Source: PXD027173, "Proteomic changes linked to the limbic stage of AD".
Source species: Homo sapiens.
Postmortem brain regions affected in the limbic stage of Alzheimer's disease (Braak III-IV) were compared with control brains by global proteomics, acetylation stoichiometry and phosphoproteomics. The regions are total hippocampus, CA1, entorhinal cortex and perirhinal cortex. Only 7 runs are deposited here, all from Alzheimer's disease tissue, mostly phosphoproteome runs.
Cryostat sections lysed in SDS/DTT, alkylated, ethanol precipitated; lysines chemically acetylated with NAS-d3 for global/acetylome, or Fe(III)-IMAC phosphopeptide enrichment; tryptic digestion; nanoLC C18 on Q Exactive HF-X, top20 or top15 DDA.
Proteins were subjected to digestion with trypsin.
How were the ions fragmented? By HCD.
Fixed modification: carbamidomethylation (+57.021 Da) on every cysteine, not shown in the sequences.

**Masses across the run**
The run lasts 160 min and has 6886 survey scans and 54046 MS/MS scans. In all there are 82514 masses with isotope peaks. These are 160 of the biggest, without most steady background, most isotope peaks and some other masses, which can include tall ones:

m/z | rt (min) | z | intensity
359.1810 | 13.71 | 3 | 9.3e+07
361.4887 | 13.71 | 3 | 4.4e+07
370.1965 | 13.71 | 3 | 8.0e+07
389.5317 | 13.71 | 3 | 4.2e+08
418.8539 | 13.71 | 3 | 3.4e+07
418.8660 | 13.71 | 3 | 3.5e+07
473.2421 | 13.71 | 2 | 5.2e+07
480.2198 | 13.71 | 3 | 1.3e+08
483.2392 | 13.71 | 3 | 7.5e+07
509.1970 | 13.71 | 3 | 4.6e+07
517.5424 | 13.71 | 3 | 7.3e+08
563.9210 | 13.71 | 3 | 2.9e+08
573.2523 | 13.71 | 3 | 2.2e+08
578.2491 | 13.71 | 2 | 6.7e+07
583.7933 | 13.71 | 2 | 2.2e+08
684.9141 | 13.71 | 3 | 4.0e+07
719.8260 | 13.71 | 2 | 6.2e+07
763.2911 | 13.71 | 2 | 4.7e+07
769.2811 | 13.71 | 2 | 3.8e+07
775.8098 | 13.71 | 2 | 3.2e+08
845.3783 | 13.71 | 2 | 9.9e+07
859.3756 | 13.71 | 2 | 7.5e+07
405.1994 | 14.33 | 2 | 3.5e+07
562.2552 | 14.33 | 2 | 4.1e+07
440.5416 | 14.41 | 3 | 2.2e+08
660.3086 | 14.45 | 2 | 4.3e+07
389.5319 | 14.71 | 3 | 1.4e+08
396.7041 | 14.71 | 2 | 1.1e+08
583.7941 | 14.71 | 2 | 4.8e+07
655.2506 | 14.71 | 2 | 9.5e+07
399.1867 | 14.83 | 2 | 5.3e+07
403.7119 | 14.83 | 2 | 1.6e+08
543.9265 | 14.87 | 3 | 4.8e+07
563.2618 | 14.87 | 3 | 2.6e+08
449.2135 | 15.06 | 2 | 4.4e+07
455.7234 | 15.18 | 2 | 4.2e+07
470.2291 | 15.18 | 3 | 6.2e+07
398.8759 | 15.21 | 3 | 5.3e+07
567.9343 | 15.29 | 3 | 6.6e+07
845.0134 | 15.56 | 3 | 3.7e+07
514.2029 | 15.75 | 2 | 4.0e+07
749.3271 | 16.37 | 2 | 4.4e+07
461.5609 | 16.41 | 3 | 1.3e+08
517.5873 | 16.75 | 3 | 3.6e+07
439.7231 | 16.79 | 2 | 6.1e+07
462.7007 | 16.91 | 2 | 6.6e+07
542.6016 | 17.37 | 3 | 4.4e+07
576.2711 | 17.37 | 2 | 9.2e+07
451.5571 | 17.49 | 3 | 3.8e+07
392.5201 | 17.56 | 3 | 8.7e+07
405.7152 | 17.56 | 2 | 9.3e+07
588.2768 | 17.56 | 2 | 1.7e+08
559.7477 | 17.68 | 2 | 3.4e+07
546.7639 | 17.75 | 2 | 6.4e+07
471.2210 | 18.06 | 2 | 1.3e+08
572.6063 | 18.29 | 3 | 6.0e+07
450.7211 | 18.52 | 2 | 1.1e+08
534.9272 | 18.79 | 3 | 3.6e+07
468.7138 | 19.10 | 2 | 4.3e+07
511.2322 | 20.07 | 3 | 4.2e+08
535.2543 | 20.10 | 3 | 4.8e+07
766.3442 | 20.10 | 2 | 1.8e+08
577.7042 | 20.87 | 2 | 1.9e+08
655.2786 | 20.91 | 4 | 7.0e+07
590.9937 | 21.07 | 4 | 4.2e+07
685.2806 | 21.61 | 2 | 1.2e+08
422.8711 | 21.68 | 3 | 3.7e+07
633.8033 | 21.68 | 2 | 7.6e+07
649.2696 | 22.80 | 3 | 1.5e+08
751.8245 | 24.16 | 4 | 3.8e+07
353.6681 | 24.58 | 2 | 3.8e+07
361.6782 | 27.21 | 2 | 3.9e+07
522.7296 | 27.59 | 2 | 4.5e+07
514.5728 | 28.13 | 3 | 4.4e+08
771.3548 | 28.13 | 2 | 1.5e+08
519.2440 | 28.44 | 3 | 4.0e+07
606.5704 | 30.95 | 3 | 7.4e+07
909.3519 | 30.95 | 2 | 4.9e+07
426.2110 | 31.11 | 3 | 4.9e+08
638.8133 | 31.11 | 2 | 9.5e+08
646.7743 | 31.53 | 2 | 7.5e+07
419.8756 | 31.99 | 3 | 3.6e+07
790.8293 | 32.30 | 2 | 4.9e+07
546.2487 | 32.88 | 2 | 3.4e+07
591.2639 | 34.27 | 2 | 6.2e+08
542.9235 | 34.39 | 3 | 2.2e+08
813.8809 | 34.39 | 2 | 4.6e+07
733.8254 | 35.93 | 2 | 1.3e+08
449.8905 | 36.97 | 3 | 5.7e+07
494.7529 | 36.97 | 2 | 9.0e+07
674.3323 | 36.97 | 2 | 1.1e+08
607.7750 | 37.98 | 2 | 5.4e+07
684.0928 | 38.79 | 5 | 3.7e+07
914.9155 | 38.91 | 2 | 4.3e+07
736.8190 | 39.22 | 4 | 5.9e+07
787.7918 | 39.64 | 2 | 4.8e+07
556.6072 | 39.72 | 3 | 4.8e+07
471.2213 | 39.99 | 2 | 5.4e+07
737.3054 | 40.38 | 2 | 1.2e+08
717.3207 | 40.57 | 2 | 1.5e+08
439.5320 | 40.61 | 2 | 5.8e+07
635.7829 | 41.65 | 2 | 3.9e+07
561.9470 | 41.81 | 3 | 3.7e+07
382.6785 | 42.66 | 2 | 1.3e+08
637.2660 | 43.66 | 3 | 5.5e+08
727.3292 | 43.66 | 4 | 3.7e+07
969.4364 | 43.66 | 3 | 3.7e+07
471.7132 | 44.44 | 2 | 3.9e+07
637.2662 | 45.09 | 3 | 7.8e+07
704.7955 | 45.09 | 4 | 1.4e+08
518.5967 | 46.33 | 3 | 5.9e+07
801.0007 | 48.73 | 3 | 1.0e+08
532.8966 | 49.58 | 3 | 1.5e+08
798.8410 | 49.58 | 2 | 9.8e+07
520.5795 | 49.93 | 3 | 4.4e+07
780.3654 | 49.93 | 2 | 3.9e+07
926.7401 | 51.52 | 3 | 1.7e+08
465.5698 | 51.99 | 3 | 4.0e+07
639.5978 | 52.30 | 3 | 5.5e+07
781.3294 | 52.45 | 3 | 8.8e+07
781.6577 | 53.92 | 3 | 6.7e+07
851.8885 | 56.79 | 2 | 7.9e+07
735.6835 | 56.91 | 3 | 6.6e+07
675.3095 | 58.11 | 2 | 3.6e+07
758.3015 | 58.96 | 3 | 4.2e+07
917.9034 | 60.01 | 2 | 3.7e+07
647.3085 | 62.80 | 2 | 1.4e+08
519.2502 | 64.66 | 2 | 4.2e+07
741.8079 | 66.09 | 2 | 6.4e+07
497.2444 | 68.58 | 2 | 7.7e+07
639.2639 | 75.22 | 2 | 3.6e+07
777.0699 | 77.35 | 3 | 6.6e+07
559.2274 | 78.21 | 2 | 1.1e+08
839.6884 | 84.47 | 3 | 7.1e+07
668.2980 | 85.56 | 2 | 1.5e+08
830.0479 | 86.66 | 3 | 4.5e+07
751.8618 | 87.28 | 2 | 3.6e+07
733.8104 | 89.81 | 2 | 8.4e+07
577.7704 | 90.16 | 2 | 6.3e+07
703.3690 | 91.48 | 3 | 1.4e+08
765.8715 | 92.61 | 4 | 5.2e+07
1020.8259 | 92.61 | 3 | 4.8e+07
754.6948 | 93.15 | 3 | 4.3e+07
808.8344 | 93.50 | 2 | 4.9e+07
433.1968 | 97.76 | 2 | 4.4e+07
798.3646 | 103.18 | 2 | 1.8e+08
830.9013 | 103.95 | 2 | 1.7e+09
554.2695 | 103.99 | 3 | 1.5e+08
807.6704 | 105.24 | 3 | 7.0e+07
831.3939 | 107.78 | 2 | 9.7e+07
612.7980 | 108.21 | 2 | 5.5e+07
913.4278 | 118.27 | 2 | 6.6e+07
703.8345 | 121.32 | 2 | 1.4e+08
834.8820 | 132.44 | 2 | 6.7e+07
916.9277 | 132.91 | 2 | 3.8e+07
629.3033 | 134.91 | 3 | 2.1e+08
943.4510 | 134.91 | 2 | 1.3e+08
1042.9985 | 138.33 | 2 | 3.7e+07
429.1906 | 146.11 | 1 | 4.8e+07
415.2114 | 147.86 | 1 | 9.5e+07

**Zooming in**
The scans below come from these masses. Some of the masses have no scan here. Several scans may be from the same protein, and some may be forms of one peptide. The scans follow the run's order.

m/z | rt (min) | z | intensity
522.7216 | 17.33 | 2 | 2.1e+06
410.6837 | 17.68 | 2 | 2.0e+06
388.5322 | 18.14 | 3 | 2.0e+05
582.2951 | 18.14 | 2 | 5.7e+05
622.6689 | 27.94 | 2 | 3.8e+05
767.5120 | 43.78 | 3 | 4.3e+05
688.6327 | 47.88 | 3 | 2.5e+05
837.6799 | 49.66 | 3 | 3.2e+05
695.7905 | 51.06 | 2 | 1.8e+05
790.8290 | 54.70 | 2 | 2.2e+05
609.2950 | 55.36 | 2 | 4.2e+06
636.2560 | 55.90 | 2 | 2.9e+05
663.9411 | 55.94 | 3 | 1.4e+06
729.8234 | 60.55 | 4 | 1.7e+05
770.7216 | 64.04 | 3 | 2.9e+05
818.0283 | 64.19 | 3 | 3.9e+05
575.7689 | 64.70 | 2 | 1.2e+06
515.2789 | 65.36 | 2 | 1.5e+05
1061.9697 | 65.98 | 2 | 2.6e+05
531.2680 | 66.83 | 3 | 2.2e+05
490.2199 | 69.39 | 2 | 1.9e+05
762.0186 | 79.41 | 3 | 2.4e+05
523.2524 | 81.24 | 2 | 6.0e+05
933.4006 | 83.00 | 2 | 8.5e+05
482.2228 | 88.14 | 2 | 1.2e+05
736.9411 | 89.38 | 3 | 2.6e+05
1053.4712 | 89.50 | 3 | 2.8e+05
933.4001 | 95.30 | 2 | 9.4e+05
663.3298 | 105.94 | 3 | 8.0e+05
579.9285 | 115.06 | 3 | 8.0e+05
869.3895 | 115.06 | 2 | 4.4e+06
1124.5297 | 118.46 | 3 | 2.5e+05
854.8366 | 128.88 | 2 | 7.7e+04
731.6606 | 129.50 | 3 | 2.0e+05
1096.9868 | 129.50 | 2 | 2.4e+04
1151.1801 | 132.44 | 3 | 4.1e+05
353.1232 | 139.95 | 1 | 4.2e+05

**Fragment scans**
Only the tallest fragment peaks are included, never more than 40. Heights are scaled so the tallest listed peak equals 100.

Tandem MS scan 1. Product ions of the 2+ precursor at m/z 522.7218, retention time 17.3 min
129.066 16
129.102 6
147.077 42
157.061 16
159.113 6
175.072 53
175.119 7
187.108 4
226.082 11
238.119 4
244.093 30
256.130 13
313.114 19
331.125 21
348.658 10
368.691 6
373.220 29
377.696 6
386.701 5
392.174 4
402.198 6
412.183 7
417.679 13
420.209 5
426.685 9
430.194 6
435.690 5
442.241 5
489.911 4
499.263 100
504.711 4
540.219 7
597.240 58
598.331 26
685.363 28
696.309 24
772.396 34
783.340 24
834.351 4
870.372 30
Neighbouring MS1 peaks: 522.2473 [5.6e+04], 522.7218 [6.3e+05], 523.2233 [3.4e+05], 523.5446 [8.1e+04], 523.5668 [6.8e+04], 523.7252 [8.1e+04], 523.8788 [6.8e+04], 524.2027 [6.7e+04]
Annotated peaks: {"147.08": "a2", "157.06": "b2-H2O", "159.11": "internal SV-CO", "175.07": "b2", "175.12": "y1", "187.11": "internal SV", "244.09": "b3-H2O", "331.13": "b4-H2O", "348.66": "y6^2", "373.22": "y3", "386.70": "y8-H3PO4^2", "392.17": "y7^2", "426.69": "y8-H2O^2", "430.19": "b5-H2O", "435.69": "y8^2", "442.24": "y4-H3PO4", "499.26": "y5-H3PO4", "540.22": "y4", "597.24": "y5", "598.33": "y6-H3PO4", "685.36": "y7-H3PO4", "696.31": "y6", "772.40": "y8-H3PO4", "783.34": "y7", "870.37": "y8"}
Interpretation: SSSSVGS(+79.97)PTR (98%)
Source protein: Protein TANC2 (TANC2, Q9HCD6)

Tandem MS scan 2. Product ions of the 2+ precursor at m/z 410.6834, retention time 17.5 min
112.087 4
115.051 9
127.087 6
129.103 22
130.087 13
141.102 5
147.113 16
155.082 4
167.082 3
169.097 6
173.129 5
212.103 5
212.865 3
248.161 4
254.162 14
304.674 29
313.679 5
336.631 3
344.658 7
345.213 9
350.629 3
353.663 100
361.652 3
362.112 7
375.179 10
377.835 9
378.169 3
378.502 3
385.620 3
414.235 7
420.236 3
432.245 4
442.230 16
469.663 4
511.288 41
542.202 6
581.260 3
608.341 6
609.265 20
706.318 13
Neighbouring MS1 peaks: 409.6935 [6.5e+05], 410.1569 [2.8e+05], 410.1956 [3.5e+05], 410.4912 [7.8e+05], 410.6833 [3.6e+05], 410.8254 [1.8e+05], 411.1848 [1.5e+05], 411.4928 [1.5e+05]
Annotated peaks: {"115.05": "b2", "127.09": "internal GP-CO", "129.10": "y1-H2O", "130.09": "y1-NH3", "147.11": "y1", "155.08": "internal GP", "212.10": "b3", "248.16": "y2", "304.67": "y6-H3PO4^2", "344.66": "y6-H2O^2", "345.21": "y3", "353.66": "y6^2", "362.11": "internal PPS(+79.97)", "414.24": "y4-H3PO4", "511.29": "y5-H3PO4", "608.34": "y6-H3PO4", "609.27": "y5", "706.32": "y6"}
Interpretation: GGPPS(+79.97)PTK (99%)
Source protein: Membrane-associated guanylate kinase, WW and PDZ domain-containing protein 3 (MAGI3, Q5TCQ9)

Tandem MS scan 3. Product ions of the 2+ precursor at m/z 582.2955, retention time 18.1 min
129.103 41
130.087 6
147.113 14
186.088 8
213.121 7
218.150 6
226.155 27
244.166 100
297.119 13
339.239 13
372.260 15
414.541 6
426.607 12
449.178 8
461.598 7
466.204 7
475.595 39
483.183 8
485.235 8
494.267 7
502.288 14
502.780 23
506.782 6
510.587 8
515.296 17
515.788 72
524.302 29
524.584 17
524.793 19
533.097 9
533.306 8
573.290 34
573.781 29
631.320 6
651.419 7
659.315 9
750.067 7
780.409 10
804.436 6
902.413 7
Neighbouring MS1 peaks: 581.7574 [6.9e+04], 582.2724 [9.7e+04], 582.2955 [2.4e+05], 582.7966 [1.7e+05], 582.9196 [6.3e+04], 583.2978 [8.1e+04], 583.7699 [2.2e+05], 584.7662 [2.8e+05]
Annotated peaks: {"129.10": "y1-H2O", "130.09": "y1-NH3", "147.11": "y1", "186.09": "b2", "226.16": "y2-H2O", "244.17": "y2", "297.12": "b3-NH3", "339.24": "internal PIK", "372.26": "y3", "533.31": "precursor-H3PO4^2", "573.29": "precursor-H2O^2", "573.78": "precursor-NH3^2", "651.42": "y6-H3PO4", "902.41": "b8-H2O"}
Interpretation: QGQTS(+79.97)PIKPK (90%) / QGQT(+79.97)SPIKPK (5%)
The site of the modification is ambiguous.
Source protein: Protein TANC2 (TANC2, Q9HCD6)

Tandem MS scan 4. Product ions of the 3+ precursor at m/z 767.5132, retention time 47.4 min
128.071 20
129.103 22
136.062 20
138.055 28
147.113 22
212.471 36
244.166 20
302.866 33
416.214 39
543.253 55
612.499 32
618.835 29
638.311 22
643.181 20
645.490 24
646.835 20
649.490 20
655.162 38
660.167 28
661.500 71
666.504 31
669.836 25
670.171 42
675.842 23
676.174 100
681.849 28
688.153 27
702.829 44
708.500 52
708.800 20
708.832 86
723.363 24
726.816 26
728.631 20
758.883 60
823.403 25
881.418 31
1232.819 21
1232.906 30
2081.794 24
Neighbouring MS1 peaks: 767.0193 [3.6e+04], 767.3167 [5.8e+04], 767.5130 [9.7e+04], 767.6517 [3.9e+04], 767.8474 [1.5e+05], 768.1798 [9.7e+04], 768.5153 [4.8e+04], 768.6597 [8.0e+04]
Annotated peaks: none
Interpretation: not identified

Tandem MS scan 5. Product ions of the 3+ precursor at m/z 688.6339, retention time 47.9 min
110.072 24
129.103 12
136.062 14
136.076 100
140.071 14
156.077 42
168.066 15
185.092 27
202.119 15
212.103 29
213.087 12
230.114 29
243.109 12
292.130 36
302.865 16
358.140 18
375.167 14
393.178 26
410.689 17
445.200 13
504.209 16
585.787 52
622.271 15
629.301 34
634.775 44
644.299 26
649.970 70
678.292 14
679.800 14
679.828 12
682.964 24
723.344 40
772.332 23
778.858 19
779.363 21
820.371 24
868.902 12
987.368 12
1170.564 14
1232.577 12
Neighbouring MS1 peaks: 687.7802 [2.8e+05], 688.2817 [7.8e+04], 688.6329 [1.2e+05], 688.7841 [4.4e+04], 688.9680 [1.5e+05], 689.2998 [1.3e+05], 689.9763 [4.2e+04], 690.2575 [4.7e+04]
Annotated peaks: {"110.07": "Imm-H", "136.08": "Imm-Y", "156.08": "y1", "185.09": "internal SP", "202.12": "a2", "212.10": "b2-H2O", "213.09": "b2-NH3", "230.11": "b2", "243.11": "y2", "292.13": "internal YQ", "375.17": "b3-H2O", "393.18": "b3", "410.69": "y7^2", "445.20": "y8-H3PO4^2", "504.21": "b4-NH3", "585.79": "y11-H3PO4^2", "622.27": "y5", "629.30": "y12-H3PO4^2", "634.78": "y11^2", "678.29": "y12^2", "679.83": "y13-H3PO4^2", "682.96": "precursor-NH3^3", "723.34": "y14-H3PO4^2", "772.33": "y14^2", "820.37": "y7", "868.90": "y16-H3PO4^2", "987.37": "y8", "1170.56": "y11-H3PO4"}
Interpretation: QTYQSTSPALS(+79.97)PTHQNSH (99%)
Source protein: Protein TANC2 (TANC2, Q9HCD6)

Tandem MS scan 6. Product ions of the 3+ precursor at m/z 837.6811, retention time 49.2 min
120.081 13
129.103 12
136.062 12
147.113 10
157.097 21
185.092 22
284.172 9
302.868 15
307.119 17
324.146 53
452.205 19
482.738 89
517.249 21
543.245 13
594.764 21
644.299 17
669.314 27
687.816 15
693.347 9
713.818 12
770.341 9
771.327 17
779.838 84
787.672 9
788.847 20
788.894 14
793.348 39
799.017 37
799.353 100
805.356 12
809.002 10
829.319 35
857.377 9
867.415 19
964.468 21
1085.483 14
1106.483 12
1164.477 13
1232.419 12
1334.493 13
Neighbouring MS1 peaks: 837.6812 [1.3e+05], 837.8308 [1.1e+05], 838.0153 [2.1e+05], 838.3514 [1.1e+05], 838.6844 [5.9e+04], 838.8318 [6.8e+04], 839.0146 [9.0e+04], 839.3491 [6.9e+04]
Annotated peaks: {"120.08": "Imm-F", "129.10": "y1-H2O", "147.11": "y1", "157.10": "a2", "185.09": "b2", "284.17": "y2", "482.74": "y8^2", "517.25": "y9-H3PO4^2", "669.31": "y5", "857.38": "b8", "867.42": "y7", "964.47": "y8"}
Interpretation: SPSQNSQQSFDSSS(+79.97)PPTPQCHK (80%) / other (20%)
Source protein: Breakpoint cluster region protein (BCR, P11274), if the peptide is right

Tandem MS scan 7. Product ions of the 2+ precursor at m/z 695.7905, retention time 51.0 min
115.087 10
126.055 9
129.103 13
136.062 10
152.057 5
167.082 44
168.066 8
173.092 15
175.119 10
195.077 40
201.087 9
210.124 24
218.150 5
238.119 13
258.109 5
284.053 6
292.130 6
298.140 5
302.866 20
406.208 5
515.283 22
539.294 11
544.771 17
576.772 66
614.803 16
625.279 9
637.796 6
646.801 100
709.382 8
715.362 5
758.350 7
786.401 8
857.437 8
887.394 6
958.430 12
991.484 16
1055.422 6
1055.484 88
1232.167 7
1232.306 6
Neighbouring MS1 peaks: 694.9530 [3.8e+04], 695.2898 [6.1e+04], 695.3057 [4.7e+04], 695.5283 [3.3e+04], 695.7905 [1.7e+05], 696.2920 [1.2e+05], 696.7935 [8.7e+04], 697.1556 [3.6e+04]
Annotated peaks: {"173.09": "internal AE-CO", "175.12": "y1", "201.09": "internal AE", "238.12": "b3-H3PO4", "298.14": "internal PAE", "406.21": "b5-H3PO4", "544.77": "y10-CH4SO^2", "576.77": "y10^2", "646.80": "precursor-H3PO4^2", "758.35": "y6", "887.39": "y7", "958.43": "y8", "991.48": "y9-CH4SO", "1055.48": "y9"}
Interpretation: AS(+79.97)PPAESM(+15.99)SVYR (99%)
Source protein: Protein TANC2 (TANC2, Q9HCD6)

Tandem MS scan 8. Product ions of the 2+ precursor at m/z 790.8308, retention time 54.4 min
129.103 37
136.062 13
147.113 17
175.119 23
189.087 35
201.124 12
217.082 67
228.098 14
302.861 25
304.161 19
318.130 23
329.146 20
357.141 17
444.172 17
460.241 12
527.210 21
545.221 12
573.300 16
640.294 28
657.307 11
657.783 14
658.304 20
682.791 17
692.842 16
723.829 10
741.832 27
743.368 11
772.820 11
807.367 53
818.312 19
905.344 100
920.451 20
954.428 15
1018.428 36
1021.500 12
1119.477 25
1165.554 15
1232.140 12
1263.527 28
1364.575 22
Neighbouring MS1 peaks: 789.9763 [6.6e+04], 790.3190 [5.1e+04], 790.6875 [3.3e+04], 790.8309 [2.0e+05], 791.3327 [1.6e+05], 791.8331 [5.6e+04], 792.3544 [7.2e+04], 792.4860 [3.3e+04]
Annotated peaks: {"175.12": "y1", "189.09": "a2", "201.12": "internal IS", "217.08": "b2", "304.16": "y2", "318.13": "b3", "357.14": "b4-H2O", "444.17": "b5-H2O", "545.22": "b6-H2O", "573.30": "y5-H3PO4", "658.30": "b7-H2O", "682.79": "y12^2", "807.37": "y7-H3PO4", "818.31": "y6", "905.34": "y7", "920.45": "y8-H3PO4", "954.43": "y8-CH4SO", "1018.43": "y8", "1021.50": "y9-H3PO4", "1119.48": "y9", "1165.55": "y11-H3PO4", "1263.53": "y11", "1364.58": "y12"}
Interpretation: SETGSTISM(+15.99)SS(+79.97)LER (60%) / SETGSTISM(+15.99)S(+79.97)SLER (35%)
The site of the modification is ambiguous.
Source protein: Adhesion G protein-coupled receptor B3 (ADGRB3, O60242)

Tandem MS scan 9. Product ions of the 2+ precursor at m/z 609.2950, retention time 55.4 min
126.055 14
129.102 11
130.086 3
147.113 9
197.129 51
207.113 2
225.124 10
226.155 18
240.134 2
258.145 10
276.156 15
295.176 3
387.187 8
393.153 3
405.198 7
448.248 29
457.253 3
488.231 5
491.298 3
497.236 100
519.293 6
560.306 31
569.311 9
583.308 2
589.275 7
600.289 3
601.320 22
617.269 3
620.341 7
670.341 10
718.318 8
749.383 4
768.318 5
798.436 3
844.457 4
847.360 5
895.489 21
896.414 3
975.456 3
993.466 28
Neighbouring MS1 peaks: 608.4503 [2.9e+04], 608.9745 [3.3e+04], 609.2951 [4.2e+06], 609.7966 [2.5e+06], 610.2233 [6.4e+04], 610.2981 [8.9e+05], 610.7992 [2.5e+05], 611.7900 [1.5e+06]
Annotated peaks: {"129.10": "y1-H2O", "130.09": "y1-NH3", "147.11": "y1", "258.15": "y2-H2O", "276.16": "y2", "295.18": "a3", "387.19": "y3-H2O", "405.20": "y3", "519.29": "b5-H3PO4", "560.31": "precursor-H3PO4^2", "583.31": "y5-H2O", "589.28": "a5", "600.29": "precursor-H2O^2", "601.32": "y5", "617.27": "b5", "844.46": "b8-H3PO4"}
Interpretation: QPPT(+79.97)LPVEEK (90%)
Source protein: SWI/SNF-related matrix-associated actin-dependent regulator of chromatin subfamily A member 4 (SMARCA4, P51532)

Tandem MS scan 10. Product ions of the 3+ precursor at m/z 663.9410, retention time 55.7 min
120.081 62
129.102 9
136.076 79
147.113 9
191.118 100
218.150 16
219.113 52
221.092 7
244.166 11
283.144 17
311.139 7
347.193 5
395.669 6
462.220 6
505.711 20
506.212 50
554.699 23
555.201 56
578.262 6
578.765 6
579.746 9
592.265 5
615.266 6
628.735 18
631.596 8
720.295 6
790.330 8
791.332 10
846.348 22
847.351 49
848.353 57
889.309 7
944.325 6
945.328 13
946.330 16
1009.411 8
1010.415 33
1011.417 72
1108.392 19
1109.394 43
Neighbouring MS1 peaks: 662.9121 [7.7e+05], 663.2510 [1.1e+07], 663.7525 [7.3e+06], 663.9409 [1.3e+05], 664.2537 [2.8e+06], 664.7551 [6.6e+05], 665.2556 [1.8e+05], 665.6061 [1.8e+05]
Annotated peaks: none
Interpretation: no confident match

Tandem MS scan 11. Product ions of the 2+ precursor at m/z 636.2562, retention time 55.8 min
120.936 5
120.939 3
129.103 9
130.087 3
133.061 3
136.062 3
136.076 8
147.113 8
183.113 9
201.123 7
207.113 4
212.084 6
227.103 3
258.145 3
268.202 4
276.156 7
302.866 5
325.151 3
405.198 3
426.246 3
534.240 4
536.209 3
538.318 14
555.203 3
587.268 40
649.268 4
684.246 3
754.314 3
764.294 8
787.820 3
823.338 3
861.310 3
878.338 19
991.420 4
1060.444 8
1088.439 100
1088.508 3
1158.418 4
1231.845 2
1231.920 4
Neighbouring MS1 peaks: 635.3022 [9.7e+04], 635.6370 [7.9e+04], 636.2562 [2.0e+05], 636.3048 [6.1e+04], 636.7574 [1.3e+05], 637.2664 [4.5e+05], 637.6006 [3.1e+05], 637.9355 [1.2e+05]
Annotated peaks: {"129.10": "y1-H2O", "130.09": "y1-NH3", "147.11": "y1", "183.11": "b2-H3PO4", "258.15": "y2-H2O", "276.16": "y2", "405.20": "y3", "534.24": "y4", "587.27": "precursor-H3PO4^2", "649.27": "y5", "764.29": "y6", "861.31": "y7-NH3", "878.34": "y7", "991.42": "y8", "1060.44": "y9-H3PO4", "1158.42": "y9"}
Interpretation: IS(+79.97)LNDDEEEK (99%)
Source protein: Adhesion G protein-coupled receptor B3 (ADGRB3, O60242)

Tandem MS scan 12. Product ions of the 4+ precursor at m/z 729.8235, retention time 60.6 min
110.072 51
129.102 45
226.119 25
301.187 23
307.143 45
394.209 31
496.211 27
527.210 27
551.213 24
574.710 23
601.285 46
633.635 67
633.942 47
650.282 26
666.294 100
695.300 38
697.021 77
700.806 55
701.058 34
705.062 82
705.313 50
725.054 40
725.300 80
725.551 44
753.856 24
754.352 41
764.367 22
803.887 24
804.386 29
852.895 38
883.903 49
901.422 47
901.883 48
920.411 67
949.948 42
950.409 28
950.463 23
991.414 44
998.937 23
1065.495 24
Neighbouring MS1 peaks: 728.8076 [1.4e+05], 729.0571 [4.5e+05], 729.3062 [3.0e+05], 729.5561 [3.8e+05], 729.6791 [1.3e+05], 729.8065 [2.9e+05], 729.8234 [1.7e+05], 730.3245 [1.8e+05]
Annotated peaks: {"129.10": "y1-H2O", "226.12": "b2", "301.19": "y3", "394.21": "b4", "527.21": "internal PADGAD", "633.94": "y18^3", "666.29": "y19^3", "852.90": "y17-H3PO4^2", "901.42": "y18-H3PO4^2", "901.88": "y17^2", "920.41": "b10", "949.95": "y19-H3PO4^2", "950.41": "y18^2", "998.94": "y19^2"}
Interpretation: PQPAPADGADPPPAEEPEARPDGEGS(+79.97)PGK (60%) / other (40%)
Source protein: Breakpoint cluster region protein (BCR, P11274), if the peptide is right

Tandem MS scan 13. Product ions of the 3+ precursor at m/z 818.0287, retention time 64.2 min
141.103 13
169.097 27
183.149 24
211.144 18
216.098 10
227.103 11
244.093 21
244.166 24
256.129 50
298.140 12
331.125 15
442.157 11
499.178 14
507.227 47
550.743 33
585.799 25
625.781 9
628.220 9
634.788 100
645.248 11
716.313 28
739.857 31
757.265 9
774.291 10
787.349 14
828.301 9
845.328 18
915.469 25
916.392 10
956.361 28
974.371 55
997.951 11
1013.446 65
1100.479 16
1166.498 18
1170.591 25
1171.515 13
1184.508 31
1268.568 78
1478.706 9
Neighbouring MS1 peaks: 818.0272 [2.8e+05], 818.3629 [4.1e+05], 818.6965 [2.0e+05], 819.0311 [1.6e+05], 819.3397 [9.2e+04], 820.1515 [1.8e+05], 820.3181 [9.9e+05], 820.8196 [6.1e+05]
Annotated peaks: {"141.10": "internal PA-CO", "169.10": "internal PA", "183.15": "internal PL-CO", "211.14": "internal PL", "216.10": "a2", "227.10": "internal EP", "244.09": "b2", "244.17": "y2", "256.13": "internal PAS", "298.14": "internal AEP", "331.13": "b3", "442.16": "b4-NH3", "499.18": "b5-NH3", "507.23": "y9^2", "550.74": "y10^2", "585.80": "y12-H3PO4^2", "625.78": "y12-H2O^2", "628.22": "b6-NH3", "634.79": "y12^2", "645.25": "b6", "716.31": "y6", "739.86": "y14^2", "757.27": "b7-NH3", "774.29": "b7", "787.35": "y7", "828.30": "b8-NH3", "845.33": "b8", "915.47": "y9-H3PO4", "916.39": "y8", "956.36": "b9-H2O", "974.37": "b9", "1013.45": "y9", "1100.48": "y10", "1166.50": "b11-H2O", "1170.59": "y12-H3PO4", "1171.52": "y11", "1184.51": "b11", "1268.57": "y12", "1478.71": "y14"}
Interpretation: QDSQGEEAEPLPASPEAPAHS(+79.97)PK (99%)
Source protein: Protein dispatched homolog 2 (DISP2, A7MBM2)

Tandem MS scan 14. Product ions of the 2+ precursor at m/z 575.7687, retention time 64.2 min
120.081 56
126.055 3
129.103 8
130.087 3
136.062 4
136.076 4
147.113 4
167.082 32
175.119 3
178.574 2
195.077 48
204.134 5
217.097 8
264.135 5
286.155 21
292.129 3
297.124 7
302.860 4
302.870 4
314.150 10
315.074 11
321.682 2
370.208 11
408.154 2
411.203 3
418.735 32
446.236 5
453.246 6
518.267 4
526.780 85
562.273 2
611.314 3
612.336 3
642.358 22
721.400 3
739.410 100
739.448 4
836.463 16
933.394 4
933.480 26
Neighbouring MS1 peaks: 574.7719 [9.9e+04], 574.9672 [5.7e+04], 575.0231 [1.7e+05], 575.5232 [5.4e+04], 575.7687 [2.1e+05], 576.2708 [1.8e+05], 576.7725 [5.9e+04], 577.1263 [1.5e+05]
Annotated peaks: {"120.08": "Imm-F", "129.10": "y1-H2O", "130.09": "y1-NH3", "147.11": "y1", "204.13": "y2", "217.10": "b2-H3PO4", "314.15": "b3-H3PO4", "315.07": "b2", "321.68": "y7^2", "370.21": "y8^2", "411.20": "b4-H3PO4", "418.74": "y9^2", "446.24": "y5", "453.25": "y10-H3PO4^2", "526.78": "precursor-H3PO4^2", "642.36": "y7", "739.41": "y8", "836.46": "y9"}
Interpretation: FS(+79.97)PPPVGGQGK (99%)
Source protein: Protein TANC2 (TANC2, Q9HCD6)

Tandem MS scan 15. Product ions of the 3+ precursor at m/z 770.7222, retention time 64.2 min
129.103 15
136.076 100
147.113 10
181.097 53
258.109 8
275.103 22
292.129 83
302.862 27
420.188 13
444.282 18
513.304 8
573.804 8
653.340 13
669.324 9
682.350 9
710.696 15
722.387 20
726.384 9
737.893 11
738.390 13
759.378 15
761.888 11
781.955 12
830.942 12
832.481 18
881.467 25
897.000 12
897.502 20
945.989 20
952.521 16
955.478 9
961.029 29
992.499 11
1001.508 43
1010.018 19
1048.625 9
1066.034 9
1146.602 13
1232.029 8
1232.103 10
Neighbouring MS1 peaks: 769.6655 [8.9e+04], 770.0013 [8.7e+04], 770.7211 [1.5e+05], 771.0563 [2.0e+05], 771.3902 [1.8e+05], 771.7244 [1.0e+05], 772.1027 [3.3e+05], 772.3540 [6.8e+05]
Annotated peaks: {"129.10": "y1-H2O", "136.08": "Imm-Y", "147.11": "y1", "258.11": "internal QE", "275.10": "b2-NH3", "292.13": "b2", "420.19": "b3", "444.28": "y4", "513.30": "y5-H3PO4", "573.80": "y10^2", "737.89": "y13^2", "738.39": "y13^2 iso1", "781.96": "y15-H3PO4^2", "830.94": "y15^2", "832.48": "y16-H3PO4^2", "881.47": "y16^2", "897.00": "y17-H3PO4^2", "897.50": "y17-H3PO4^2 iso1", "945.99": "y17^2", "961.03": "y18-H3PO4^2", "1001.51": "y18-NH3^2", "1010.02": "y18^2", "1048.63": "y10-H3PO4", "1146.60": "y10"}
Interpretation: YQQETSVSQLPGRPKS(+79.97)PLSK (90%)
Source protein: Protein TANC2 (TANC2, Q9HCD6)

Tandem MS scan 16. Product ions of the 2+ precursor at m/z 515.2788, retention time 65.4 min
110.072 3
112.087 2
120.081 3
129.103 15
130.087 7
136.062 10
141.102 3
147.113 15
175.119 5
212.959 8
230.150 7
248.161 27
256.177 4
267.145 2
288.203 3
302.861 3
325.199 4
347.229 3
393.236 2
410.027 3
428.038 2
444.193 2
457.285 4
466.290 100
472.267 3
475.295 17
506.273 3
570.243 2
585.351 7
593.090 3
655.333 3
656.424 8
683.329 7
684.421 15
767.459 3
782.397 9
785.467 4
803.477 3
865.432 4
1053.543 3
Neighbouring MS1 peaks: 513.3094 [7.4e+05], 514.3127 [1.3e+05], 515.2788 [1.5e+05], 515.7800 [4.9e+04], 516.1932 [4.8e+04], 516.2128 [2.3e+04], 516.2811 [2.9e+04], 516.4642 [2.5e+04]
Annotated peaks: {"112.09": "Imm-R-NH3", "120.08": "Imm-F", "129.10": "y1-H2O", "130.09": "y1-NH3", "147.11": "y1", "230.15": "y2-H2O", "248.16": "y2", "256.18": "b2", "325.20": "b3-H3PO4", "347.23": "y3", "393.24": "b7-H3PO4^2", "466.29": "precursor-H3PO4^2", "472.27": "b4-H3PO4", "506.27": "precursor-H2O^2", "570.24": "b4", "585.35": "b5-H3PO4", "655.33": "a5", "683.33": "b5", "684.42": "b6-H3PO4", "782.40": "b6", "785.47": "b7-H3PO4", "865.43": "b7-H2O"}
Interpretation: RVS(+79.97)FLVTK (99%)
Source protein: Cytosolic carboxypeptidase 1 (AGTPBP1, Q9UPW5)

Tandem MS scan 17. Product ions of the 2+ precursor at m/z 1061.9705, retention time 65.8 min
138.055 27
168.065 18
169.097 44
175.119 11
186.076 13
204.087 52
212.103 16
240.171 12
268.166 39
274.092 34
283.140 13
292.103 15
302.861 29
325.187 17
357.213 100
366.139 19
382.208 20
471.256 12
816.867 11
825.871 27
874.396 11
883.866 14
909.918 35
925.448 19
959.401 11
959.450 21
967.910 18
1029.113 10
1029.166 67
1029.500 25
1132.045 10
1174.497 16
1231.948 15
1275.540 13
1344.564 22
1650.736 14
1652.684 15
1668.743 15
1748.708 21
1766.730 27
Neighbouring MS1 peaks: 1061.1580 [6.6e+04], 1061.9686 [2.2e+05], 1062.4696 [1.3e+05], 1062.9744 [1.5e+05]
Annotated peaks: {"268.17": "internal PAV", "283.14": "internal NPA", "325.19": "internal PIN", "357.21": "y4", "382.21": "internal NPAV", "471.26": "y5", "883.87": "b18^2", "959.40": "b10", "967.91": "b20^2", "1174.50": "b13", "1275.54": "b14", "1344.56": "b15-H3PO4", "1652.68": "b17", "1668.74": "b18-H3PO4", "1748.71": "b18-H2O", "1766.73": "b18"}
Interpretation: EKEAAGGNDSSGATS(+79.97)PINPAVA (90%)
Source protein: Neural cell adhesion molecule L1 (L1CAM, P32004)

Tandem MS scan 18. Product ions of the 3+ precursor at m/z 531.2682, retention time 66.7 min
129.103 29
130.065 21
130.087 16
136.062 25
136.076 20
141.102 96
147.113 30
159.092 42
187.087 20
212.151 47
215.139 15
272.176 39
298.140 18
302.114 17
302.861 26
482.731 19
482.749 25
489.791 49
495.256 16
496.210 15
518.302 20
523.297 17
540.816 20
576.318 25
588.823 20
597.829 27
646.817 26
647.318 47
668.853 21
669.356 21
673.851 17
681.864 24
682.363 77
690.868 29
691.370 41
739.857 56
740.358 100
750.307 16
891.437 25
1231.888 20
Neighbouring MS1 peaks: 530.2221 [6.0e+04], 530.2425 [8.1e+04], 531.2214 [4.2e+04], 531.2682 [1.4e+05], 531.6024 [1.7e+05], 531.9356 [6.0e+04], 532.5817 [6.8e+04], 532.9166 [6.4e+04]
Annotated peaks: {"129.10": "y1-H2O", "130.09": "y1-NH3", "147.11": "y1", "159.09": "Imm-W", "272.18": "a2", "489.79": "y8-H3PO4^2", "597.83": "y10-H3PO4^2", "646.82": "y10^2", "690.87": "y11-H3PO4^2", "691.37": "y11-H3PO4^2 iso1", "739.86": "y11^2", "740.36": "y11^2 iso1"}
Interpretation: IWDTT(+79.97)QKEHLLK (85%) / IWDT(+79.97)TQKEHLLK (5%)
The site of the modification is ambiguous.
Source protein: WD repeat-containing protein 1 (WDR1, O75083)

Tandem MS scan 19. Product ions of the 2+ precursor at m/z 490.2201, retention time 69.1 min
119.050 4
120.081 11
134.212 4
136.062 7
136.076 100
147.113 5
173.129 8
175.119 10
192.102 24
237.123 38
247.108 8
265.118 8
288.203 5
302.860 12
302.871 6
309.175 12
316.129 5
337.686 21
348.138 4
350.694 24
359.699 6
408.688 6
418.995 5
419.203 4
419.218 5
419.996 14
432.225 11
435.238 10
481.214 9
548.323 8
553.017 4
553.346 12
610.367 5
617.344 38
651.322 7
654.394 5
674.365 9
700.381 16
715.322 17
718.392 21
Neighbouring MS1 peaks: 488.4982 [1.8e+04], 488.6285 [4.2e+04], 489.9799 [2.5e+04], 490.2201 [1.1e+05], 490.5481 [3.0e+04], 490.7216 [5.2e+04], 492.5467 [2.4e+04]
Annotated peaks: {"136.08": "Imm-Y", "175.12": "y1", "237.12": "a2", "247.11": "b2-H2O", "265.12": "b2", "288.20": "y2", "309.18": "y5-H3PO4^2", "359.70": "y6-H3PO4^2", "408.69": "y6^2", "435.24": "y3", "481.21": "precursor-H2O^2", "548.32": "y4", "617.34": "y5-H3PO4", "651.32": "y5-CH4SO", "715.32": "y5", "718.39": "y6-H3PO4"}
Interpretation: YTS(+79.97)LM(+15.99)LR (99%)
Source protein: WD repeat-containing protein 1 (WDR1, O75083)

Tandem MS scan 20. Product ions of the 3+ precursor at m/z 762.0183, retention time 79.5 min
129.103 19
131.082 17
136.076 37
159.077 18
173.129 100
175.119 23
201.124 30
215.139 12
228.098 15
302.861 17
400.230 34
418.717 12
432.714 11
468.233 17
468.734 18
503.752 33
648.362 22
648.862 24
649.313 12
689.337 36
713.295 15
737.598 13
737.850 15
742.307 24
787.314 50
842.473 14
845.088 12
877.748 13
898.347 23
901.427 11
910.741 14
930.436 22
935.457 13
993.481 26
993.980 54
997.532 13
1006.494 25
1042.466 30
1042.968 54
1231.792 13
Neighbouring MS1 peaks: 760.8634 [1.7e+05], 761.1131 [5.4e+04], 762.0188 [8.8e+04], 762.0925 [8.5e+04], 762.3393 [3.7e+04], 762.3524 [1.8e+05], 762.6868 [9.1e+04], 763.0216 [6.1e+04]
Annotated peaks: {"136.08": "Imm-Y", "173.13": "a2", "175.12": "y1", "201.12": "b2", "400.23": "y3", "432.71": "b9^2", "689.34": "y6-H3PO4", "787.31": "y6", "898.35": "y7-NH3", "993.48": "y19-H3PO4^2", "993.98": "y19-H3PO4^2 iso1", "1042.47": "y19^2", "1042.97": "y19^2 iso1"}
Interpretation: SIPTSPSHGSIAAYQGYS(+79.97)PQR (90%)
Source protein: Pleckstrin homology domain-containing family A member 5 (PLEKHA5, Q9HAU0)

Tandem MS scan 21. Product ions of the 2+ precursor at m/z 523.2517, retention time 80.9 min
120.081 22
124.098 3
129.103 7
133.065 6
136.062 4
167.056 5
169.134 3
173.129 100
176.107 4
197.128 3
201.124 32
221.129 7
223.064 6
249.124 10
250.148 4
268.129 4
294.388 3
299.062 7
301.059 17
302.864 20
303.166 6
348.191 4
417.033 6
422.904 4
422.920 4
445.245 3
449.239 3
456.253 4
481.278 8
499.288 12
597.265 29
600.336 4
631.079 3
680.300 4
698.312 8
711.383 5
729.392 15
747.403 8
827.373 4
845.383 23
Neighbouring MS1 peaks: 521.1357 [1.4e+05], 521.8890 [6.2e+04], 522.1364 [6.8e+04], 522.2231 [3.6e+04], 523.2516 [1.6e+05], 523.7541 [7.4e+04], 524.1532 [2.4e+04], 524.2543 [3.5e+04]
Annotated peaks: {"120.08": "Imm-F", "129.10": "y1-H2O", "169.13": "internal PV-CO", "173.13": "a2", "197.13": "internal PV", "201.12": "b2", "221.13": "internal FT-CO", "249.12": "internal FT", "250.15": "y5-H3PO4^2", "303.17": "y3-H3PO4", "348.19": "b3", "445.25": "internal FTPV", "449.24": "b4", "499.29": "y5-H3PO4", "597.27": "y5", "600.34": "y6-H3PO4", "680.30": "y6-H2O", "698.31": "y6", "747.40": "y7-H3PO4", "827.37": "y7-H2O", "845.38": "y7"}
Interpretation: SIFTPVSS(+79.97)K (65%) / SIFTPVS(+79.97)SK (35%)
The site of the modification is ambiguous.
Source protein: Adhesion G protein-coupled receptor B3 (ADGRB3, O60242)

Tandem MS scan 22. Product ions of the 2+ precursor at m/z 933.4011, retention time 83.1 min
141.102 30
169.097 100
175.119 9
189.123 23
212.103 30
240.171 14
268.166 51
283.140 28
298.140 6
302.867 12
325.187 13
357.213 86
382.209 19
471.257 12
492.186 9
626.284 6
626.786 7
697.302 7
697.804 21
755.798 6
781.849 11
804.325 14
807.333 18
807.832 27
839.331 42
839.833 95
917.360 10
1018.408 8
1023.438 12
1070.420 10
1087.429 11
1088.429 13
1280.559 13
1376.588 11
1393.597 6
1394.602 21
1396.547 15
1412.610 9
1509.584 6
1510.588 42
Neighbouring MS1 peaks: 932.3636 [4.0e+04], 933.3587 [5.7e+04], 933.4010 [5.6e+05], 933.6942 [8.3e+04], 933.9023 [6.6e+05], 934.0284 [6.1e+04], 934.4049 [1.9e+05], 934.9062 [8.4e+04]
Relative to scan 17, this peptide measures about 257.14 Da lighter. Recurring here: that scan's y4 and y5. Moved by the same mass: scan 17's b13 to 917.36 (b11 here), b14 to 1018.41 (b12 here), b18 to 1509.58 (b16 here).
Annotated peaks: {"189.12": "y2", "357.21": "y4", "471.26": "y5", "917.36": "b11", "1018.41": "b12", "1087.43": "b13-H3PO4", "1088.43": "b13-H3PO4 iso1", "1509.58": "b16"}
Interpretation: EAAGGNDSSGATS(+79.97)PINPAVA (90%)
Source protein: Neural cell adhesion molecule L1 (L1CAM, P32004)

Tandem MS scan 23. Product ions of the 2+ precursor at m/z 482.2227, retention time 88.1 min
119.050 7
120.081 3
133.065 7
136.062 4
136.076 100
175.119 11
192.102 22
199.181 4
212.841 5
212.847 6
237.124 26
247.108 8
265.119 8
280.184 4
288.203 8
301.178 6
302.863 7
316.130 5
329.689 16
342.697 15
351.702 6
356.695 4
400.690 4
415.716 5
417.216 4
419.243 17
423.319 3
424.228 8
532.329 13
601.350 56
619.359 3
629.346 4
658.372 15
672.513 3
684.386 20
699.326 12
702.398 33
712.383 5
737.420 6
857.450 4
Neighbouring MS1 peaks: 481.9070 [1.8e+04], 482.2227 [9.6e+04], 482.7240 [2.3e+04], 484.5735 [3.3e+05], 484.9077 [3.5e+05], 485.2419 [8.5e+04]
Against scan 19, this peptide measures about 15.99 Da lighter. Shared peaks include scan 19's b2, y1 and y2. Moved by the same mass, divided by the ion's charge: scan 19's y3 to 419.24, y4 to 532.33, y5 to 699.33, y6^2 to 400.69.
Annotated peaks: {"136.08": "Imm-Y", "175.12": "y1", "237.12": "a2", "247.11": "b2-H2O", "265.12": "b2", "288.20": "y2", "301.18": "y5-H3PO4^2", "351.70": "y6-H3PO4^2", "400.69": "y6^2", "419.24": "y3", "532.33": "y4", "601.35": "y5-H3PO4", "699.33": "y5", "702.40": "y6-H3PO4"}
Interpretation: YTS(+79.97)LMLR (99%)
Source protein: WD repeat-containing protein 1 (WDR1, O75083)

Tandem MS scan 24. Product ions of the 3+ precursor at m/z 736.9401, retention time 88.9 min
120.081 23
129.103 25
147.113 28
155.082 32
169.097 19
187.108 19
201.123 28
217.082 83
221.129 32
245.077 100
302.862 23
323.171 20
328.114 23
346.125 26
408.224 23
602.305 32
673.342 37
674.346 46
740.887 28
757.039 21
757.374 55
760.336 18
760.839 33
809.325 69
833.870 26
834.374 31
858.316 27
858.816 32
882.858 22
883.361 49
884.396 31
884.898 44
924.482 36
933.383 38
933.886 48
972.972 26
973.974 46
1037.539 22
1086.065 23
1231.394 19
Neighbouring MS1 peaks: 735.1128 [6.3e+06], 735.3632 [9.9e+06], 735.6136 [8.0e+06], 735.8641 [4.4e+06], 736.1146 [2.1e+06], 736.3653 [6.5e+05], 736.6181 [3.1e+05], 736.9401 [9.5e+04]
Annotated peaks: {"120.08": "Imm-F", "129.10": "y1-H2O", "147.11": "y1", "217.08": "a2", "245.08": "b2", "328.11": "b3-H2O", "346.13": "b3", "809.33": "y13-H3PO4^2", "858.32": "y13^2", "858.82": "y13^2 iso1", "882.86": "y14-H3PO4^2", "883.36": "y14-H3PO4^2 iso1", "933.38": "y15-H3PO4^2", "933.89": "y15-H3PO4^2 iso1"}
Interpretation: DETFGEYRS(+79.97)LES(+79.97)DNEEK picked at isotope +1 (60%) / DETFGEY(+79.97)RSLES(+79.97)DNEEK picked at isotope +1 (20%) / other (20%)
The site of the modification is ambiguous.
Source protein: Neural cell adhesion molecule L1 (L1CAM, P32004)

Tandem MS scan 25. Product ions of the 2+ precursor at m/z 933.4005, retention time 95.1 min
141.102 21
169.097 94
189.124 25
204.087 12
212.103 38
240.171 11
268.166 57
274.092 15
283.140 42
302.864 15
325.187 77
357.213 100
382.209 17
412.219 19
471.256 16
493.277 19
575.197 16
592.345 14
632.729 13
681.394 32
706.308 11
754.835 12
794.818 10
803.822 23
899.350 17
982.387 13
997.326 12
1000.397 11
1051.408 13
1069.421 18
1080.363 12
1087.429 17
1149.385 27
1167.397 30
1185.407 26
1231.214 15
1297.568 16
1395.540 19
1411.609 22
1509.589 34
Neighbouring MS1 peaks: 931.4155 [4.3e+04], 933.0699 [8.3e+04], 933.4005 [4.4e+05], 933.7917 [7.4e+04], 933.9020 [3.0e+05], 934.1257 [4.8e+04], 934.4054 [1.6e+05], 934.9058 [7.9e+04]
Annotated peaks: {"189.12": "y2", "268.17": "internal PAV", "283.14": "internal NPA", "325.19": "internal PIN", "357.21": "y4", "382.21": "internal NPAV", "412.22": "internal SPIN", "471.26": "y5", "493.28": "internal PINPA", "592.35": "internal PINPAV", "681.39": "y7", "899.35": "b11-H3PO4", "997.33": "b11", "1000.40": "b12-H3PO4", "1080.36": "b12-H2O", "1087.43": "b13-H3PO4", "1167.40": "b13-H2O", "1185.41": "b13", "1297.57": "b15-H3PO4", "1395.54": "b15", "1411.61": "b16-H3PO4", "1509.59": "b16"}
Interpretation: EAAGGNDS(+79.97)SGATSPINPAVA (50%) / EAAGGNDSS(+79.97)GATSPINPAVA (40%)
The site of the modification is ambiguous.
Source protein: Neural cell adhesion molecule L1 (L1CAM, P32004)

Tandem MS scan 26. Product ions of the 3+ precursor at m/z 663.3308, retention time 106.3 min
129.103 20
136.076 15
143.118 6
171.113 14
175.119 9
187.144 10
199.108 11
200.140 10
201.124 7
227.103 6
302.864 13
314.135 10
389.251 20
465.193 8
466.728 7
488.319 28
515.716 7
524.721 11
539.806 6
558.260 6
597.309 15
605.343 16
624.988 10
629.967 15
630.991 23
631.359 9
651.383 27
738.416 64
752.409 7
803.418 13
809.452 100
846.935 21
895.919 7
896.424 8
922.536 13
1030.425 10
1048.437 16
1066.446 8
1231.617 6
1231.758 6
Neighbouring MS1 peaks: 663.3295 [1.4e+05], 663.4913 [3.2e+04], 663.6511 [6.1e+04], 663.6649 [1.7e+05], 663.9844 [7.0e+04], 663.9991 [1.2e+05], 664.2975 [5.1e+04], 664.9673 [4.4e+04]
Annotated peaks: {"136.08": "Imm-Y", "171.11": "internal PT-CO", "175.12": "y1", "199.11": "internal PT", "200.14": "b2", "201.12": "internal VT", "227.10": "internal PE", "314.14": "internal PES", "389.25": "y3", "488.32": "y4", "524.72": "b10-H2O^2", "651.38": "y5", "738.42": "y6", "809.45": "y7", "922.54": "y8", "1048.44": "b10-H2O", "1066.45": "b10"}
Interpretation: AKS(+79.97)PTPESSTIASYVTLR (40%) / AKSPT(+79.97)PESSTIASYVTLR (30%) / AKSPTPES(+79.97)STIASYVTLR (15%) / other (15%)
The site of the modification is ambiguous.
Source protein: Pleckstrin homology domain-containing family A member 5 (PLEKHA5, Q9HAU0)

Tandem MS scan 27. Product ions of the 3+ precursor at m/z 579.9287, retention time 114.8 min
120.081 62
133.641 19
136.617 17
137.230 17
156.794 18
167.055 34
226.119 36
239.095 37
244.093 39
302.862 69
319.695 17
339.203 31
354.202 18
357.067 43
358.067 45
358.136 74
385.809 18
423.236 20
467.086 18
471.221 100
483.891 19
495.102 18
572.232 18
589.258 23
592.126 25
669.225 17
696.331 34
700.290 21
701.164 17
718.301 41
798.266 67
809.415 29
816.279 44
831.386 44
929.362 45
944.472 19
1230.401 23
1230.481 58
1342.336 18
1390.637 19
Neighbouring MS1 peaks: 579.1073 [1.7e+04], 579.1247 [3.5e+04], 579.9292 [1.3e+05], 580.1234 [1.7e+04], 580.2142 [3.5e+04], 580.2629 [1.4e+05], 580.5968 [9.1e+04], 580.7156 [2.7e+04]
Annotated peaks: {"226.12": "internal PQ", "244.09": "b2", "339.20": "internal LPQ", "358.14": "b3", "471.22": "b4", "589.26": "y5-H3PO4", "669.23": "y5-H2O", "696.33": "b6", "718.30": "y6-H3PO4", "798.27": "y6-H2O", "809.42": "b7", "816.28": "y6", "831.39": "y7-H3PO4", "929.36": "y7", "944.47": "y8-H3PO4"}
Interpretation: DQNLPQILEES(+79.97)RSE (65%) / DQNLPQILEESRS(+79.97)E (35%)
The site of the modification is ambiguous.
Source protein: Contactin-associated protein 1 (CNTNAP1, P78357)

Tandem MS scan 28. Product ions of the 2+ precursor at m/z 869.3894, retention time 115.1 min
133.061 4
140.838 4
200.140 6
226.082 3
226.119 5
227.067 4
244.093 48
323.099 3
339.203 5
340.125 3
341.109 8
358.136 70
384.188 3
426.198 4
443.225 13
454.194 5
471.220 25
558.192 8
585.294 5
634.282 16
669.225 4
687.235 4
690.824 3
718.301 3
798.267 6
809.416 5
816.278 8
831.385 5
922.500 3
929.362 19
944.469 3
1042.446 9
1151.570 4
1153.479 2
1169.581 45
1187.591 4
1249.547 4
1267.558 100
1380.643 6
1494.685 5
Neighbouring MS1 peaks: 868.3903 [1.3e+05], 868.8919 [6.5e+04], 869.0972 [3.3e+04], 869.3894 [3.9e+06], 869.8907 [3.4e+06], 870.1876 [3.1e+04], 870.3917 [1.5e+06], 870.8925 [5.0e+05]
Annotated peaks: {"226.08": "b2-H2O", "226.12": "internal PQ", "227.07": "b2-NH3", "244.09": "b2", "339.20": "internal LPQ", "340.13": "b3-H2O", "341.11": "b3-NH3", "358.14": "b3", "443.23": "a4", "454.19": "b4-NH3", "471.22": "b4", "558.19": "y4", "585.29": "y10-H3PO4^2", "634.28": "y10^2", "669.23": "y5-H2O", "687.24": "y5", "690.82": "y11^2", "718.30": "y6-H3PO4", "798.27": "y6-H2O", "809.42": "b7", "816.28": "y6", "831.39": "y7-H3PO4", "922.50": "b8", "929.36": "y7", "944.47": "y8-H3PO4", "1042.45": "y8", "1153.48": "y9-NH3", "1169.58": "y10-H3PO4", "1249.55": "y10-H2O", "1267.56": "y10", "1380.64": "y11", "1494.69": "y12"}
Interpretation: DQNLPQILEESRS(+79.97)E (70%) / DQNLPQILEES(+79.97)RSE (30%)
The site of the modification is ambiguous.
Source protein: Contactin-associated protein 1 (CNTNAP1, P78357)

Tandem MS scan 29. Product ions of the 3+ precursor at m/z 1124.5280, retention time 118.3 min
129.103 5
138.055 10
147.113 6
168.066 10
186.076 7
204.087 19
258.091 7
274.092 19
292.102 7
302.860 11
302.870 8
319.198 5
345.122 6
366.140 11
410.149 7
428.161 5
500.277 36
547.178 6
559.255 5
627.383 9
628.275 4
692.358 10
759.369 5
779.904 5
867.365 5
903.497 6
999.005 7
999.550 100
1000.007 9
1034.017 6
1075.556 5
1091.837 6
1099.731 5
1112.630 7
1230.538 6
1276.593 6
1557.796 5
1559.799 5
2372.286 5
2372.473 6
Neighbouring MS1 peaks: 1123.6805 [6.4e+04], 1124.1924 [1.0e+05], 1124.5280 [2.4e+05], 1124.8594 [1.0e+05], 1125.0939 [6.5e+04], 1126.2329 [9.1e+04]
Annotated peaks: {"129.10": "y1-H2O", "147.11": "y1", "258.09": "internal PC", "319.20": "y3", "345.12": "internal SPC", "500.28": "y10^2", "559.26": "internal PCSTL", "628.28": "b6-H2O", "692.36": "y7", "759.37": "b7", "999.01": "y20^2", "999.55": "y10", "1112.63": "y11", "1557.80": "y15"}
Interpretation: ISPCSTLTSSTAS(+79.97)PPASSPCSTLPPISTNATAK picked at isotope +2 (45%) / ISPCSTLTS(+79.97)STASPPASSPCSTLPPISTNATAK picked at isotope +2 (15%) / ISPCSTLTSS(+79.97)TASPPASSPCSTLPPISTNATAK picked at isotope +2 (10%) / ISPCSTLTSST(+79.97)ASPPASSPCSTLPPISTNATAK picked at isotope +2 (5%) / other (25%)
The site of the modification is ambiguous.
Source protein: Protein TANC2 (TANC2, Q9HCD6), if the peptide is right

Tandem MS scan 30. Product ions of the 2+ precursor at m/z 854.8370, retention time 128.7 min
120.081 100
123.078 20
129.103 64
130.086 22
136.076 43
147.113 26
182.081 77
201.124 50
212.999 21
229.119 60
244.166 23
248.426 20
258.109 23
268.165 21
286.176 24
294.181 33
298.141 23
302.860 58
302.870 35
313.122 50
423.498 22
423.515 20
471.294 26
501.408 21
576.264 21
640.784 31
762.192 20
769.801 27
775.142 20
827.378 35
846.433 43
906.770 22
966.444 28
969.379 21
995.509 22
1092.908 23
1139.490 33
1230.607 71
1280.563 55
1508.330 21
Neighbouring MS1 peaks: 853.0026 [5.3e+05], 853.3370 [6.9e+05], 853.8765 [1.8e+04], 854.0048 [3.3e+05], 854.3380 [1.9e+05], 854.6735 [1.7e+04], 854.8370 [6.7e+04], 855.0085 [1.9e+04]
Annotated peaks: none
Interpretation: none found

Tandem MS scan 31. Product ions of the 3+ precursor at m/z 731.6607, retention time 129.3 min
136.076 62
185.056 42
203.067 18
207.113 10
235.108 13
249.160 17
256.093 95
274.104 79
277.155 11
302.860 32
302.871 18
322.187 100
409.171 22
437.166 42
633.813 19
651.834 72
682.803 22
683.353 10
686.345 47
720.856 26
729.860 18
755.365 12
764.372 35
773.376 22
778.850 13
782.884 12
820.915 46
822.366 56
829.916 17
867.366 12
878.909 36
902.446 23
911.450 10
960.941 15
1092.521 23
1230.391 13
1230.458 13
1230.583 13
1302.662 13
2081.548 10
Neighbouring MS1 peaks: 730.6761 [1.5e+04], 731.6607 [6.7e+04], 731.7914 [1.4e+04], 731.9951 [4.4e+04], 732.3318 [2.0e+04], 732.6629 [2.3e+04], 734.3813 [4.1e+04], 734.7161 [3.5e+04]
Annotated peaks: {"136.08": "Imm-Y", "185.06": "b2-H2O", "203.07": "b2", "207.11": "internal AY-CO", "235.11": "internal AY", "249.16": "internal YI-CO", "256.09": "b3-H2O", "274.10": "b3", "277.16": "internal YI", "322.19": "y2", "409.17": "a4", "437.17": "b4", "651.83": "y11^2", "683.35": "y5", "686.35": "y12-H3PO4^2", "729.86": "y13-H3PO4^2", "773.38": "y14-H3PO4^2", "778.85": "y13^2", "822.37": "y14^2", "829.92": "y15-H3PO4^2", "878.91": "y15^2", "911.45": "y16-H3PO4^2", "960.94": "b18-H3PO4^2", "1092.52": "y9", "1302.66": "y11"}
Interpretation: DSAYISSS(+79.97)PLGSHQVFDFR (98%)
Source protein: Protein TANC2 (TANC2, Q9HCD6)

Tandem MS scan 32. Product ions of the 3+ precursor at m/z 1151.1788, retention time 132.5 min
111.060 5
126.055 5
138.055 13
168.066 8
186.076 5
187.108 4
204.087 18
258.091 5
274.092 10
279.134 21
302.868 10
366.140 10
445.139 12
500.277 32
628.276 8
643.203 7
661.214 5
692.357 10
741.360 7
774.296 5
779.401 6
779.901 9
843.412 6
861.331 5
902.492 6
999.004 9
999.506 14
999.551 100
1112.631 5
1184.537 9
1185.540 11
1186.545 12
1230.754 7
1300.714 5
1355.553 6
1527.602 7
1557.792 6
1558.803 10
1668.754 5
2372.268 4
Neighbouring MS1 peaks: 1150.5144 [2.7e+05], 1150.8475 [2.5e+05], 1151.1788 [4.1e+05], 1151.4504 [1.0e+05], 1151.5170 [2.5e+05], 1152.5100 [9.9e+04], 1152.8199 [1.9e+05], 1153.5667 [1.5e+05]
Annotated peaks: {"187.11": "y4-NH3^2", "258.09": "internal PC", "500.28": "y10^2", "628.28": "b6-H3PO4", "692.36": "y7", "741.36": "b7-H3PO4", "779.40": "y15^2", "779.90": "y15^2 iso1", "902.49": "y9", "999.00": "y20^2", "999.51": "y20^2 iso1", "999.55": "y10", "1112.63": "y11", "1300.71": "y13", "1355.55": "b13-H3PO4", "1557.79": "y15", "1558.80": "y15 iso1"}
Interpretation: IS(+79.97)PCSTLTSSTAS(+79.97)PPASSPCSTLPPISTNATAK picked at isotope +2 (25%) / ISPCSTLTS(+79.97)STAS(+79.97)PPASSPCSTLPPISTNATAK picked at isotope +2 (5%) / ISPCS(+79.97)TLTSSTAS(+79.97)PPASSPCSTLPPISTNATAK picked at isotope +2 (5%) / IS(+79.97)PCSTLTS(+79.97)STASPPASSPCSTLPPISTNATAK picked at isotope +2 (5%) / other (60%)
The site of the modification is ambiguous.
Source protein: Protein TANC2 (TANC2, Q9HCD6), if the peptide is right

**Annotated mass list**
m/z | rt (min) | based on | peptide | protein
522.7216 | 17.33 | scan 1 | SSSSVGS(+79.97)PTR | TANC2
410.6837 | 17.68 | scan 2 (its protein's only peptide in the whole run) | GGPPS(+79.97)PTK | MAGI3 (rests on one peptide)
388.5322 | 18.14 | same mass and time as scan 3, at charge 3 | QGQTS(+79.97)PIKPK (site uncertain) | TANC2
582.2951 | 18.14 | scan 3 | QGQTS(+79.97)PIKPK (site uncertain) | TANC2
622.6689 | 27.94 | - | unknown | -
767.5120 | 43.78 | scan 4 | unknown | -
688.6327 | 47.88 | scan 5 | QTYQSTSPALS(+79.97)PTHQNSH | TANC2
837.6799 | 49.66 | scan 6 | SPSQNSQQSFDSSS(+79.97)PPTPQCHK (uncertain) | BCR, if the peptide is right
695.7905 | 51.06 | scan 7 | AS(+79.97)PPAESM(+15.99)SVYR | TANC2
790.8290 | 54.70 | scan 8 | SETGSTISM(+15.99)SS(+79.97)LER (site uncertain) | ADGRB3
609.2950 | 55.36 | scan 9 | QPPT(+79.97)LPVEEK | SMARCA4
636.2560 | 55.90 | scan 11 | IS(+79.97)LNDDEEEK | ADGRB3
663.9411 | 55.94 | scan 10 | unknown | -
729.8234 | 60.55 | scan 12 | PQPAPADGADPPPAEEPEARPDGEGS(+79.97)PGK (uncertain) | BCR, if the peptide is right
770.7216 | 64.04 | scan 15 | YQQETSVSQLPGRPKS(+79.97)PLSK | TANC2
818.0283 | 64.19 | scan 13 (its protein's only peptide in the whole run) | QDSQGEEAEPLPASPEAPAHS(+79.97)PK | DISP2 (rests on one peptide)
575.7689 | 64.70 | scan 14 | FS(+79.97)PPPVGGQGK | TANC2
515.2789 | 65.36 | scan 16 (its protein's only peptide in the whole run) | RVS(+79.97)FLVTK | AGTPBP1 (rests on one peptide)
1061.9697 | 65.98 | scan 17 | EKEAAGGNDSSGATS(+79.97)PINPAVA | L1CAM
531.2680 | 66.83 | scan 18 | IWDTT(+79.97)QKEHLLK (site uncertain) | WDR1
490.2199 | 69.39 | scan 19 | YTS(+79.97)LM(+15.99)LR | WDR1
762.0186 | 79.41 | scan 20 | SIPTSPSHGSIAAYQGYS(+79.97)PQR | PLEKHA5
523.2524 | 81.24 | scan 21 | SIFTPVSS(+79.97)K (site uncertain) | ADGRB3
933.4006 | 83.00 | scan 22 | EAAGGNDSSGATS(+79.97)PINPAVA | L1CAM
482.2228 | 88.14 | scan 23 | YTS(+79.97)LMLR | WDR1
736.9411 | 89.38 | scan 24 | DETFGEYRS(+79.97)LES(+79.97)DNEEK picked at isotope +1 (site uncertain) | L1CAM
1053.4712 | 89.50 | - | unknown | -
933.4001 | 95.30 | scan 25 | EAAGGNDS(+79.97)SGATSPINPAVA (site uncertain) | L1CAM
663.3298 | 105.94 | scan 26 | AKS(+79.97)PTPESSTIASYVTLR (site uncertain) | PLEKHA5
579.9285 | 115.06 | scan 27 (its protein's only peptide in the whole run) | DQNLPQILEES(+79.97)RSE (site uncertain) | CNTNAP1 (rests on one peptide)
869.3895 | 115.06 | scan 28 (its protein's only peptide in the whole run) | DQNLPQILEESRS(+79.97)E (site uncertain) | CNTNAP1 (rests on one peptide)
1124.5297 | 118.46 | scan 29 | ISPCSTLTSSTAS(+79.97)PPASSPCSTLPPISTNATAK picked at isotope +2 (only a guess) | TANC2, if the peptide is right
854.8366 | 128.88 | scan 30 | unknown | -
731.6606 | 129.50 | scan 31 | DSAYISSS(+79.97)PLGSHQVFDFR | TANC2
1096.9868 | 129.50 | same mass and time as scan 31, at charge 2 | DSAYISSS(+79.97)PLGSHQVFDFR | TANC2
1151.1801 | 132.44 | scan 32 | IS(+79.97)PCSTLTSSTAS(+79.97)PPASSPCSTLPPISTNATAK picked at isotope +2 (only a guess) | TANC2, if the peptide is right
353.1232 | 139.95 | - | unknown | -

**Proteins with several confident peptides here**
- Scans 1, 3, 5, 7, 14, 15 and 31: 7 peptides of Protein TANC2 (TANC2, Q9HCD6). These scans cover residues 1451-1497, 1516-1526, 1544-1555, 1564-1583 and 1973-1982 of its 1990 residues. Scans 29 and 32 may belong here too.
- Scans 8, 11 and 21: 3 peptides of Adhesion G protein-coupled receptor B3 (ADGRB3, O60242). These scans cover residues 744-752, 1219-1228 and 1401-1414 of its 1522 residues.
- Scans 17, 22, 24 and 25: 3 peptides of Neural cell adhesion molecule L1 (L1CAM, P32004). These scans cover residues 1170-1186 and 1234-1255 of its 1257 residues.
- Scans 18, 19 and 23: 2 peptides of WD repeat-containing protein 1 (WDR1, O75083). These scans cover residues 84-95 and 390-396 of its 606 residues.
- Scans 20 and 26: 2 peptides of Pleckstrin homology domain-containing family A member 5 (PLEKHA5, Q9HAU0). These scans cover residues 540-560 and 853-870 of its 1116 residues.